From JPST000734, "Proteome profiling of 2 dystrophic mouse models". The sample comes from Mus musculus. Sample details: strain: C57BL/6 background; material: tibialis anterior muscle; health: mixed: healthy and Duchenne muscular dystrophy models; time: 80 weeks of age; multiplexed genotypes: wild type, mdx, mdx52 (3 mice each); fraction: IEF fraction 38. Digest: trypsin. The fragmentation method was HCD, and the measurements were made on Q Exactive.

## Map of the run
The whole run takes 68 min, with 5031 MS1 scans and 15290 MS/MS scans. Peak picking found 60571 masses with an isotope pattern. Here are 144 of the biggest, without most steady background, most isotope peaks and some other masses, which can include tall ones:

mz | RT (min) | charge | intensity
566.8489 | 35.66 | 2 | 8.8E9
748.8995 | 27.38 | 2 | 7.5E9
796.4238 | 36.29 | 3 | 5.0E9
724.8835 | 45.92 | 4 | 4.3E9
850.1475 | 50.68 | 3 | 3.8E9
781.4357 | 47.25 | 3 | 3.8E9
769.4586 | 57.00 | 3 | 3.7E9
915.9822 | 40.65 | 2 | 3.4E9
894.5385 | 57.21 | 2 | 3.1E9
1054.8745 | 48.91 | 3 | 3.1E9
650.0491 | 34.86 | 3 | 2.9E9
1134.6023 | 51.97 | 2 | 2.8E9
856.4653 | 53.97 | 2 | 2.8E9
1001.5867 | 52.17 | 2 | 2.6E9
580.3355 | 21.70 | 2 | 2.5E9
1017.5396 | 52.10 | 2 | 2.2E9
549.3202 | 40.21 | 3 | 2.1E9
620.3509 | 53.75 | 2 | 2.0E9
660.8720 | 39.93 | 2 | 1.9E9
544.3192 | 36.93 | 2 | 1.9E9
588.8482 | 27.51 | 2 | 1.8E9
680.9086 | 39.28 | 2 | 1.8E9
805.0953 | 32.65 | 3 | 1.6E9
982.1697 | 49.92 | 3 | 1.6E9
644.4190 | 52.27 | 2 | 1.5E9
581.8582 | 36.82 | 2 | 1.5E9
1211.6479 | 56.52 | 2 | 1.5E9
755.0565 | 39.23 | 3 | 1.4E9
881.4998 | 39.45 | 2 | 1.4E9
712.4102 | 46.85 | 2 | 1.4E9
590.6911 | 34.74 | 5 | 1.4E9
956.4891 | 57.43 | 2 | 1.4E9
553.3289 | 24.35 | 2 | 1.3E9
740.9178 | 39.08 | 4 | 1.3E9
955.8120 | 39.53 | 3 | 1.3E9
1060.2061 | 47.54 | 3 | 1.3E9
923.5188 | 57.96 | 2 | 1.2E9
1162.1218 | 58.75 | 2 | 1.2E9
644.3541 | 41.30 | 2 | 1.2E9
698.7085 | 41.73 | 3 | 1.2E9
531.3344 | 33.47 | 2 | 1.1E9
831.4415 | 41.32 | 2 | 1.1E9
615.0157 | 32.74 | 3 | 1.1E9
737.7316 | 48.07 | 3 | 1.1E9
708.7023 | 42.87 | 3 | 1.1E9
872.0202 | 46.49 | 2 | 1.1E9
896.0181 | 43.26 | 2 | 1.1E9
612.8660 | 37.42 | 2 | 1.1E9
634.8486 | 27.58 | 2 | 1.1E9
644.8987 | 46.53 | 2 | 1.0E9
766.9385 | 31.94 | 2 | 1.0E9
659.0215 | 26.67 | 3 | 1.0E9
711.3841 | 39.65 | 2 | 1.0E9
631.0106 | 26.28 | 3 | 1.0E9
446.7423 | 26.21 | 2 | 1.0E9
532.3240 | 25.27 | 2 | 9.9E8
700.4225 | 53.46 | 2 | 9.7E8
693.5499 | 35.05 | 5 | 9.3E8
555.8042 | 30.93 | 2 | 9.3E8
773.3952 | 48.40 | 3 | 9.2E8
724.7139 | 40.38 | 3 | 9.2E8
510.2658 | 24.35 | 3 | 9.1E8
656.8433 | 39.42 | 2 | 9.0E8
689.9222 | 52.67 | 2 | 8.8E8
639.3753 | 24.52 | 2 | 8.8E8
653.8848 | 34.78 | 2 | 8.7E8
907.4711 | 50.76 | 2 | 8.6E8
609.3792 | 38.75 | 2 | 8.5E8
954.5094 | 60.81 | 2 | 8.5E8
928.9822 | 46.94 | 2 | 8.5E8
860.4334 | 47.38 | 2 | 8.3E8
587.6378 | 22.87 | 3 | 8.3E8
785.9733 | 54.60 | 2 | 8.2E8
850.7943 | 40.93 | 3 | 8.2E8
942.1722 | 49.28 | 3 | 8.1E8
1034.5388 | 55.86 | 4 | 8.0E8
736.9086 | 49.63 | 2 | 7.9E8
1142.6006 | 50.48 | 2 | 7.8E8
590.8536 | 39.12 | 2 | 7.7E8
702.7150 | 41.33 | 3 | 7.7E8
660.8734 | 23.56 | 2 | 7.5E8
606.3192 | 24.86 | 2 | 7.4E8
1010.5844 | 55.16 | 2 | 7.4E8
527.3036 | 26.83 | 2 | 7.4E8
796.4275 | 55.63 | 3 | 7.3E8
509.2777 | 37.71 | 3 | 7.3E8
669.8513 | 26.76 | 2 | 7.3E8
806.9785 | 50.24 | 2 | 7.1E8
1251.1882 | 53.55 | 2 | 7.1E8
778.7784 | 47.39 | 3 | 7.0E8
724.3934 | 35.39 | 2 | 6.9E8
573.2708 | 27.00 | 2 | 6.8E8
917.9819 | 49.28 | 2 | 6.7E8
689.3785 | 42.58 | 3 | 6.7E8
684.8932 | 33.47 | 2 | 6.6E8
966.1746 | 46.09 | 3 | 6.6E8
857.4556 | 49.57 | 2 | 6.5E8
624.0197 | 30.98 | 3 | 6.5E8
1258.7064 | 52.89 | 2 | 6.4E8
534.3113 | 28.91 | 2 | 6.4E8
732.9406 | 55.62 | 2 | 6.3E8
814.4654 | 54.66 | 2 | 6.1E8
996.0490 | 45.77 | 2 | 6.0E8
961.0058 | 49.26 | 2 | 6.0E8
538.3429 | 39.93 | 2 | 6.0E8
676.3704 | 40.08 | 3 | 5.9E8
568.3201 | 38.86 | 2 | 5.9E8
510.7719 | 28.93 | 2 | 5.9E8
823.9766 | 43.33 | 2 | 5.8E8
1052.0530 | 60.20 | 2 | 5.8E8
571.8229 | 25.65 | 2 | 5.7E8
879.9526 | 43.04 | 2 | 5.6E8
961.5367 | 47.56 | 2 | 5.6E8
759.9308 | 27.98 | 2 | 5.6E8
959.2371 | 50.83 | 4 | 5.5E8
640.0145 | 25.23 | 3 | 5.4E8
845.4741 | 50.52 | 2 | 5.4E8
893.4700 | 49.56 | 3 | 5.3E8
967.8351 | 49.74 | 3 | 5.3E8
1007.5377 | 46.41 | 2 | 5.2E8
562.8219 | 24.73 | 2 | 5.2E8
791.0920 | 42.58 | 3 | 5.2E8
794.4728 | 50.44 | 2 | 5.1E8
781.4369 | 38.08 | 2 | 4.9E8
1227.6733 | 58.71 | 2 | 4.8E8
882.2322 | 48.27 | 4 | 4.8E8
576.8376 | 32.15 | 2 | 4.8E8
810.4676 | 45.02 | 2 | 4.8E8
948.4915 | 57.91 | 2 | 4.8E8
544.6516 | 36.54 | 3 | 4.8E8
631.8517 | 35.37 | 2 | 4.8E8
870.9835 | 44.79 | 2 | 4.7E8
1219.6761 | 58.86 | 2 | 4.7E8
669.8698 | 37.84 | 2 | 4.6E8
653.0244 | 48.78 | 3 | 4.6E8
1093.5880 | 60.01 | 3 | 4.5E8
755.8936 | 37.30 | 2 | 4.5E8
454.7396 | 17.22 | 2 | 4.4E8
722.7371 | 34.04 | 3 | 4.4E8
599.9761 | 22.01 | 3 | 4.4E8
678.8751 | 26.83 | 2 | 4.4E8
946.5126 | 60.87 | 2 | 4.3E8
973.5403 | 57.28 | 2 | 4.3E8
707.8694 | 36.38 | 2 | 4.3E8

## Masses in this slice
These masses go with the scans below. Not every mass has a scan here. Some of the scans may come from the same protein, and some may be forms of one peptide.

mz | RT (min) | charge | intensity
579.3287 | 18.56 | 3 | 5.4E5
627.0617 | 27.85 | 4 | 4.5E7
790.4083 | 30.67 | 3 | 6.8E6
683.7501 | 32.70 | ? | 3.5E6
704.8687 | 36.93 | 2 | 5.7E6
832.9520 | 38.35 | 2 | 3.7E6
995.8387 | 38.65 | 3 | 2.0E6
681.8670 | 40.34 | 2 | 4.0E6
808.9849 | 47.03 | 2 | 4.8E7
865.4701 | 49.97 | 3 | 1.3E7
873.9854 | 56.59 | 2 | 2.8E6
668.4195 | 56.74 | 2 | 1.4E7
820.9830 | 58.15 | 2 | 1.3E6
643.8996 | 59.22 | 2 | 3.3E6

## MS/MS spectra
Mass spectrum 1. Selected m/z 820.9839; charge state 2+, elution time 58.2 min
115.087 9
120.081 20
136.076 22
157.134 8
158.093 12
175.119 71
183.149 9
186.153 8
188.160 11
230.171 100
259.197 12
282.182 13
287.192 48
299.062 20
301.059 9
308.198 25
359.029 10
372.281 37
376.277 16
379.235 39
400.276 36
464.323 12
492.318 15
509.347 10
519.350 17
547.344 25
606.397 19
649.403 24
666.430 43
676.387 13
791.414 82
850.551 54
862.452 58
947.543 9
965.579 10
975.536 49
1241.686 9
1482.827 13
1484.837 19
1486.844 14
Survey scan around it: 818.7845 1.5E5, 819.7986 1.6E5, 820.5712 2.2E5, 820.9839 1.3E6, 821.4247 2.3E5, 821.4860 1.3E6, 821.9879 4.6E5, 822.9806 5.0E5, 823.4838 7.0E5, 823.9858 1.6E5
Explained peaks:
intact tag 230.17
b5 791.41
y1 175.12
b6 862.45
y8 850.55
b7 975.54
b1 287.19
y6 666.43
int ALPP 379.24
a2 372.28
b2 400.28
int LPP 308.20
b3 547.34
y6-17 649.40
imm(F) 120.08
a3 519.35
int PPIAL 492.32
b4 676.39
int ALP 282.18
y1-17 158.09
a1 259.20
y9 965.58
a7 947.54
y11 1241.69
Candidates:
1) (+229.16)-GLFEDALPPIALR | 99%
From: Winged helix repair factor 1 (Whr1, Q9JHN8)

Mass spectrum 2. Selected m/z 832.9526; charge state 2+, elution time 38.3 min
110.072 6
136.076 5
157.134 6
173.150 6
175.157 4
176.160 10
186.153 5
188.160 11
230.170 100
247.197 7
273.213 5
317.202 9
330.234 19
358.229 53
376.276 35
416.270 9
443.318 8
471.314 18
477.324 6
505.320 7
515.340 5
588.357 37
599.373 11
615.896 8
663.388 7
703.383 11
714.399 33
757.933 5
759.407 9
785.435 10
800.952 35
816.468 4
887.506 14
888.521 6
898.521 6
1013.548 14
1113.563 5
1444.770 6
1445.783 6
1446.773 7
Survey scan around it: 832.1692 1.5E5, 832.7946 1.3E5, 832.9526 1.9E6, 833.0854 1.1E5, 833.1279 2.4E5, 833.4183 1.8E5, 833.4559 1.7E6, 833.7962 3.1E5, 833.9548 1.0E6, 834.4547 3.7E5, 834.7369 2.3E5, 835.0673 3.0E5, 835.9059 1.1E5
Explained peaks:
intact tag 230.17
b1 358.23
y3-64 588.36
precursor-64^2+ 800.95
y1 376.28
b4 714.40
a1 330.23
b2 471.31
b7 1013.55
y6-64 887.51
y4-64 703.38
b3 599.37
b5 785.44
a2 443.32
y2 505.32
b6 898.52
y5-64 816.47
Candidates:
1) (+229.16)-QIQDAIDM(+15.99)EK(+229.16) | 99%
From: ATP synthase peripheral stalk subunit b, mitochondrial (Atp5pb, Q9CQQ7)

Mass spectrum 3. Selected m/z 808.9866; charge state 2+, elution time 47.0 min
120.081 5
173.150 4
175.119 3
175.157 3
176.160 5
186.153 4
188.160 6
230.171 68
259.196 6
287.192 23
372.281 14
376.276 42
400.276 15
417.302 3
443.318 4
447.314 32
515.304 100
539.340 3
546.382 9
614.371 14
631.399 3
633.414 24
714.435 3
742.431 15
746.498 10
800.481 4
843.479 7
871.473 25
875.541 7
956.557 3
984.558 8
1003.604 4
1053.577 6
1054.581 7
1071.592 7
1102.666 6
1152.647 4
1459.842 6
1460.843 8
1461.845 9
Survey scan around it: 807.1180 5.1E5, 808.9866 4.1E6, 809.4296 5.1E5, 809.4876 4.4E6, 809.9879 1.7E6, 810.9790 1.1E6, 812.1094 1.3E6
Explained peaks:
b3 515.30
intact tag 230.17
y1 376.28
y2 447.31
b6 871.47
y4 633.41
b1 287.19
b5 742.43
b2 400.28
b4 614.37
a2 372.28
y5 746.50
y3 546.38
b7 984.56
b8-18 13C 1054.58
a6 843.48
y6 875.54
b8 1071.59
y8 1102.67
a1 259.20
b8-18 1053.58
b9-18 1152.65
y7 1003.60
a7 956.56
a5 714.44
Candidates:
1) (+229.16)-GLDVQEISVAK(+229.16) | 99%
From: Plasminogen (Plg, P20918)

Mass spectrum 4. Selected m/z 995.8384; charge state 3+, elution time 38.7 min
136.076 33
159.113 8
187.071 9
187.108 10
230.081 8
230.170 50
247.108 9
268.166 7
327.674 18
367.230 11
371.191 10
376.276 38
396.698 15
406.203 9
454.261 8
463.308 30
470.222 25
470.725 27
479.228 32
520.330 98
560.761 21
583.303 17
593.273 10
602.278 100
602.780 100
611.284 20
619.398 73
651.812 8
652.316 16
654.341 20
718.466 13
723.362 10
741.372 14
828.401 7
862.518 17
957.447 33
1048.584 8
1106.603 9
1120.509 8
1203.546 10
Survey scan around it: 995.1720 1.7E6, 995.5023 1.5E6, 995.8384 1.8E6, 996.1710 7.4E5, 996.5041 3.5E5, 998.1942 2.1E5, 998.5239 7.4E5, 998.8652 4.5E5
Explained peaks:
b9-18^2+ 13C 602.78
b9-18^2+ 602.28
y3 520.33
y4 619.40
intact tag 230.17
y1 376.28
imm(Y) 136.08
b7 957.45
b7^2+ 479.23
y2 463.31
b7-18^2+ 13C 470.73
b7-18^2+ 470.22
b8^2+ 560.76
b4 654.34
b9^2+ 611.28
b4^2+ 327.67
y7 862.52
b3 583.30
b10-18^2+ 13C 652.32
b5 741.37
y5 718.47
b1 367.23
b5-18 723.36
int VS 187.11
b5^2+ 371.19
b9-18 1203.55
int DA 187.07
b10-18^2+ 651.81
b2 454.26
int VS-28 159.11
y9 1048.58
b8 1120.51
b6 828.40
Candidates:
1) (+229.16)-HSEASSEYTVVSVSDAGGEGSVVGSK(+229.16) isolated at M+2 | 99%
From: Uncharacterized protein C4orf54 homolog (E0CYV9)

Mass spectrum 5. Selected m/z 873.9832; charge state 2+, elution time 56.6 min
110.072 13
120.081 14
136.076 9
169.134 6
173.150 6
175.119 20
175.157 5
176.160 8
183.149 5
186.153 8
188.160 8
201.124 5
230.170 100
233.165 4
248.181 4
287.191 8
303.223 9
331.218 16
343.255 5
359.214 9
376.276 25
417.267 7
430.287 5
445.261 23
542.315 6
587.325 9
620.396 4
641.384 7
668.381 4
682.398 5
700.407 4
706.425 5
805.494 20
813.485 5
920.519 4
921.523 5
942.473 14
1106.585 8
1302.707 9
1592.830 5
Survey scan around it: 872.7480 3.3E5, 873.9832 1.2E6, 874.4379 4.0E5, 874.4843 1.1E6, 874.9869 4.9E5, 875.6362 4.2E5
Explained peaks:
intact tag 230.17
b2 445.26
y1 175.12
y7 805.49
b1 331.22
imm(F) 120.08
b7 942.47
y12 1302.71
a1 303.22
y10 1106.59
b4 641.38
a2 417.27
b3 542.32
y6 706.43
y8 13C 921.52
y8 920.52
Candidates:
1) (+229.16)-TNPVGEDVASIFLR | 99%
From: Myosin-binding protein C, fast-type (Mybpc2, Q5XKE0)

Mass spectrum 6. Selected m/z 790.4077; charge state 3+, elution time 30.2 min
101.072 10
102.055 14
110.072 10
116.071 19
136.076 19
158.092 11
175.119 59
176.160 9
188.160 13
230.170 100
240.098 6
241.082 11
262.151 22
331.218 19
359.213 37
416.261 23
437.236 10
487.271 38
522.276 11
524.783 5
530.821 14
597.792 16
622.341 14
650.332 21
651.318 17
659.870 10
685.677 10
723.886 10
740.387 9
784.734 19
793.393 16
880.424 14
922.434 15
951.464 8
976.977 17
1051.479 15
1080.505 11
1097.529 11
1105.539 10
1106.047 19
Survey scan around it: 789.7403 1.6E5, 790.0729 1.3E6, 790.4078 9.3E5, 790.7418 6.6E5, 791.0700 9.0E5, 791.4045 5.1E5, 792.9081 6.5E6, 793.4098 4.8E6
Explained peaks:
intact tag 230.17
y1 175.12
b2 487.27
b1 359.21
y3 416.26
b3 650.33
imm(Y) 136.08
precursor-17^3+ 784.73
a1 331.22
b4 793.39
b5 922.43
b6 1051.48
imm(E) 102.06
a3 622.34
y1-17 158.09
imm(Q) 101.07
y9^2+ 659.87
Candidates:
1) (+229.16)-EQYE(+14.02)EEMEAK(+229.16)AE(+14.02)LQR | 45%
2) (+229.16)-EQYE(+14.02)EEME(+14.02)AK(+229.16)AELQR | 45%
Too few site-determining ions to place the modification firmly.
From: Myosin-6 (Myh6, Q02566)

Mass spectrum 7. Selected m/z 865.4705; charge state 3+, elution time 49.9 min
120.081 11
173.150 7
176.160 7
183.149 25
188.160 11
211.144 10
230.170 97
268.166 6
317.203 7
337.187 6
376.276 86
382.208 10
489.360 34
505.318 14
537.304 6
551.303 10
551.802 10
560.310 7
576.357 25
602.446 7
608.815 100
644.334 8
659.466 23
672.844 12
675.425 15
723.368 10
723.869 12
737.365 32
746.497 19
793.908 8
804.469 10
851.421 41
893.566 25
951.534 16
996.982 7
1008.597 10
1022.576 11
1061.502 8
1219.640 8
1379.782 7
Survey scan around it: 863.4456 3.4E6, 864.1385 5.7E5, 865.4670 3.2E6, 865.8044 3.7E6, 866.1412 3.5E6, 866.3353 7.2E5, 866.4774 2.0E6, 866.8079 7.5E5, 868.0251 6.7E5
Explained peaks:
b8^2+ 608.82
intact tag 230.17
y1 376.28
b13^2+ 851.42
y2 489.36
b11^2+ 737.37
y6 893.57
y4 659.47
y5 746.50
b10^2+ 672.84
imm(F) 120.08
b7^2+ 13C 551.80
b7^2+ 551.30
y7 1008.60
b9^2+ 644.33
b12^2+ 793.91
y3 602.45
b16^2+ 996.98
b1 317.20
Candidates:
1) (+229.16)-SGD(-18.01)GK(+229.16)SEDAGELDFSGLLK(+229.16) | 40%
2) (+229.16)-SGDGK(+229.16)SED(-18.01)AGELDFSGLLK(+229.16) | 25%
3) (+229.16)-SGDGK(+229.16)SE(-18.01)DAGELDFSGLLK(+229.16) | 10%
4) (+229.16)-SGDGK(+229.16)S(-18.01)EDAGELDFSGLLK(+229.16) | 10%
Too few site-determining ions to place the modification firmly.
From: Myosin-binding protein C, fast-type (Mybpc2, Q5XKE0)

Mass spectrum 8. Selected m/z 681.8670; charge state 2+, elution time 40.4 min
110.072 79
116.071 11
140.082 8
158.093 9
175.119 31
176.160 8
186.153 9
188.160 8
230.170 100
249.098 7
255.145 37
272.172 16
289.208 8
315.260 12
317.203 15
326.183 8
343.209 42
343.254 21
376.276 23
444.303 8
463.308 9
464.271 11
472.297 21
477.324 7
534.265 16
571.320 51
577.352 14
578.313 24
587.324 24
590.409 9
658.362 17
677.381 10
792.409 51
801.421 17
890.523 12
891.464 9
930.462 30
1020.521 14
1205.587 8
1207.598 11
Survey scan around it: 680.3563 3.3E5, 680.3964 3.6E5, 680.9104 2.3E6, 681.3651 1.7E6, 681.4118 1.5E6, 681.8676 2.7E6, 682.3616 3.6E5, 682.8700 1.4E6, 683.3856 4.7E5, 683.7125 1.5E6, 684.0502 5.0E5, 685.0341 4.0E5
Explained peaks:
intact tag 230.17
b5 792.41
y5 571.32
y3 343.21
y2-17 255.15
y1 175.12
b3 578.31
y2 272.17
b1 317.20
b7 1020.52
b2 464.27
b4 677.38
y1-17 158.09
y3-17 326.18
a1 289.21
Candidates:
1) (+229.16)-SFNVDVEAPR | 99%
From: Myosin-binding protein C, fast-type (Mybpc2, Q5XKE0)

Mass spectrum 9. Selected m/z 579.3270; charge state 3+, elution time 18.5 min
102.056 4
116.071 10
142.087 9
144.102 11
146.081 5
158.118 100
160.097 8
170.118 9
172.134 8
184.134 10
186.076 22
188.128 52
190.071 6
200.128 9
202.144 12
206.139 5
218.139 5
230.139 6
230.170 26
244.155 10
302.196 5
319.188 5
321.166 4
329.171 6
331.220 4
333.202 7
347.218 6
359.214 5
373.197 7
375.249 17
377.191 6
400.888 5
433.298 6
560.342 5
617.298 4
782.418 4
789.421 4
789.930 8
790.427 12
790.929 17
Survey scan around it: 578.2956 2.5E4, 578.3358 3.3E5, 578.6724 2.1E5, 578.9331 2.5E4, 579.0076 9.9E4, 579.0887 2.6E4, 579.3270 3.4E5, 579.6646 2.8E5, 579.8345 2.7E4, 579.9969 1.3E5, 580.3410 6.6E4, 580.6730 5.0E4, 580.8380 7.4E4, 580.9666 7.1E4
Explained peaks:
intact tag 230.17
y2 433.30
b1 359.21
y6^2+ 560.34
imm(E) 102.06
a1 331.22
b3 617.30
Candidates:
1) (+229.16)-EEEAK(+229.16)EEGK(+229.16) | 90%
From: Uncharacterized protein C4orf54 homolog (E0CYV9)

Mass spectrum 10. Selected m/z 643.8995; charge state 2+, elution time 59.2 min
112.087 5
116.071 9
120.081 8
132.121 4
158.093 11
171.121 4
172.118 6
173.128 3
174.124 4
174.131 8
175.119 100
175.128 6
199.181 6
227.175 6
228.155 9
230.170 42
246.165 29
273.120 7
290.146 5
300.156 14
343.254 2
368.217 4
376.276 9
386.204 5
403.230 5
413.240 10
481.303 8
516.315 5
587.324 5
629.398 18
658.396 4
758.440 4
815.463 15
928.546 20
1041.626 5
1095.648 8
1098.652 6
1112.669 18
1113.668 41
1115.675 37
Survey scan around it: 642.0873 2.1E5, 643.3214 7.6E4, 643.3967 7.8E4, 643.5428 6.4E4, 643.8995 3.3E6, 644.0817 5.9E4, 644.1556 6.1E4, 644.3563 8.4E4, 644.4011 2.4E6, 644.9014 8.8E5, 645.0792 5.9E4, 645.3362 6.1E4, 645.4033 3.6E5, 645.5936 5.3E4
Explained peaks:
y1 175.12
intact tag 230.17
y5 629.40
b8 1112.67
y1-17 158.09
y2-17 273.12
y3-17 386.20
imm(R-17) 112.09
y4 516.32
y3 403.23
y2 290.15
b4 658.40
y6 758.44
b1 343.25
Candidates:
1) (+229.16)-LSVEILLDR | 99%
From: Phosphoinositide 3-kinase regulatory subunit 4 (Pik3r4, Q8VD65)

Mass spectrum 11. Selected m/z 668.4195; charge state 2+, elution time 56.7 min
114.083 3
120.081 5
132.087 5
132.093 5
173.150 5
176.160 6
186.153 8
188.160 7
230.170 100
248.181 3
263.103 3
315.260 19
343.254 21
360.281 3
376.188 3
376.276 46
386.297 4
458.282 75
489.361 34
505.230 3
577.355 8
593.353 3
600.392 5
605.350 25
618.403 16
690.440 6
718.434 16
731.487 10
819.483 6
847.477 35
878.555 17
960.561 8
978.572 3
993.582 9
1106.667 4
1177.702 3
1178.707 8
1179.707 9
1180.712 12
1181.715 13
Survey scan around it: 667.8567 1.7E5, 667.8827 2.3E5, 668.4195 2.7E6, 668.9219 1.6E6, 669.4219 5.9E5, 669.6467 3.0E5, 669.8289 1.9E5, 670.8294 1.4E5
Explained peaks:
intact tag 230.17
b2 458.28
y1 376.28
b5 847.48
y2 489.36
b3 605.35
b1 343.25
a1 315.26
y5 878.56
b4 718.43
y3 618.40
y4 731.49
y6 993.58
b6 960.56
a3 577.36
a5 819.48
a4 690.44
imm(F) 120.08
y3-18 600.39
int N(+0.98)F 263.10
int N(+0.98)FLE 505.23
int N(+0.98)FL 376.19
Candidates:
1) (+229.16)-LN(+0.98)FLEIK(+229.16) | 99%
From: Myosin-binding protein C, fast-type (Mybpc2, Q5XKE0)

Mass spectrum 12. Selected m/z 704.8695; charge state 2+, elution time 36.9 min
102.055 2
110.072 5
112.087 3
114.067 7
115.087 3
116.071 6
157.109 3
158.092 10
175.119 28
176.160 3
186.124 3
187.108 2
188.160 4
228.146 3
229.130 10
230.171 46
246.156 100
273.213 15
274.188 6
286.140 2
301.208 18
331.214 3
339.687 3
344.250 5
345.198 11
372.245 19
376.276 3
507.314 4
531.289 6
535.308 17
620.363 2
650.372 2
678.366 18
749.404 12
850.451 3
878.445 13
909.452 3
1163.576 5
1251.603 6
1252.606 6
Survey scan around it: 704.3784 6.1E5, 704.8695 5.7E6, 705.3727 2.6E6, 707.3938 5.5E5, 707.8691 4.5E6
Explained peaks:
y2 246.16
intact tag 230.17
y1 175.12
b2 372.25
b4 678.37
b1 301.21
b3 535.31
a1 273.21
b6 878.45
b5 749.40
y1-17 158.09
y2-17 229.13
y5 531.29
a2 344.25
b9 1163.58
a3 507.31
y1-18 157.11
imm(R-17) 112.09
y2-18 228.15
a6 850.45
a4 650.37
imm(E) 102.06
int LGD 286.14
Candidates:
1) (+229.16)-AAYE(+14.02)AELGDAR | 90%
From: Prelamin-A/C (Lmna, P48678)

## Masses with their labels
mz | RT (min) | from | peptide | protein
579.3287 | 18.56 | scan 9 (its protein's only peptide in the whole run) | (+229.16)-EEEAK(+229.16)EEGK(+229.16) | Uncharacterized protein C4orf54 homolog (E0CYV9) (rests on one peptide)
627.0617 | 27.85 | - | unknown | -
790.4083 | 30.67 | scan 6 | (+229.16)-EQYE(+14.02)EEMEAK(+229.16)AE(+14.02)LQR (site uncertain) | Myh6
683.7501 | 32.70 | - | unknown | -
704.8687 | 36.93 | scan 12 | (+229.16)-AAYE(+14.02)AELGDAR | Lmna
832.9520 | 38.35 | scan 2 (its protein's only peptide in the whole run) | (+229.16)-QIQDAIDM(+15.99)EK(+229.16) | Atp5pb (rests on one peptide)
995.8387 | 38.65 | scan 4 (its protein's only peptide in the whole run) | (+229.16)-HSEASSEYTVVSVSDAGGEGSVVGSK(+229.16) isolated at M+2 | Uncharacterized protein C4orf54 homolog (E0CYV9) (rests on one peptide)
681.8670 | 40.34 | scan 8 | (+229.16)-SFNVDVEAPR | Mybpc2
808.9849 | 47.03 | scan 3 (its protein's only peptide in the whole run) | (+229.16)-GLDVQEISVAK(+229.16) | Plg (rests on one peptide)
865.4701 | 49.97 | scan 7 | (+229.16)-SGD(-18.01)GK(+229.16)SEDAGELDFSGLLK(+229.16) (site uncertain) | Mybpc2
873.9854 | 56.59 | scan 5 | (+229.16)-TNPVGEDVASIFLR | Mybpc2
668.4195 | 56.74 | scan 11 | (+229.16)-LN(+0.98)FLEIK(+229.16) | Mybpc2
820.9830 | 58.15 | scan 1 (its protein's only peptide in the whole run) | (+229.16)-GLFEDALPPIALR | Whr1 (rests on one peptide)
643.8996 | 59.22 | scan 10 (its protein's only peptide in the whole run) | (+229.16)-LSVEILLDR | Pik3r4 (rests on one peptide)

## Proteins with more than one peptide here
- Scans 4 and 9: 2 peptides of Uncharacterized protein C4orf54 homolog (E0CYV9). These scans cover residues 858-883 and 1229-1237 of its 1786 residues.
- Scans 5, 7, 8 and 11: 4 peptides of Myosin-binding protein C, fast-type (Mybpc2, Q5XKE0). These scans cover residues 144-153, 167-185, 518-524 and 616-629 of its 1136 residues.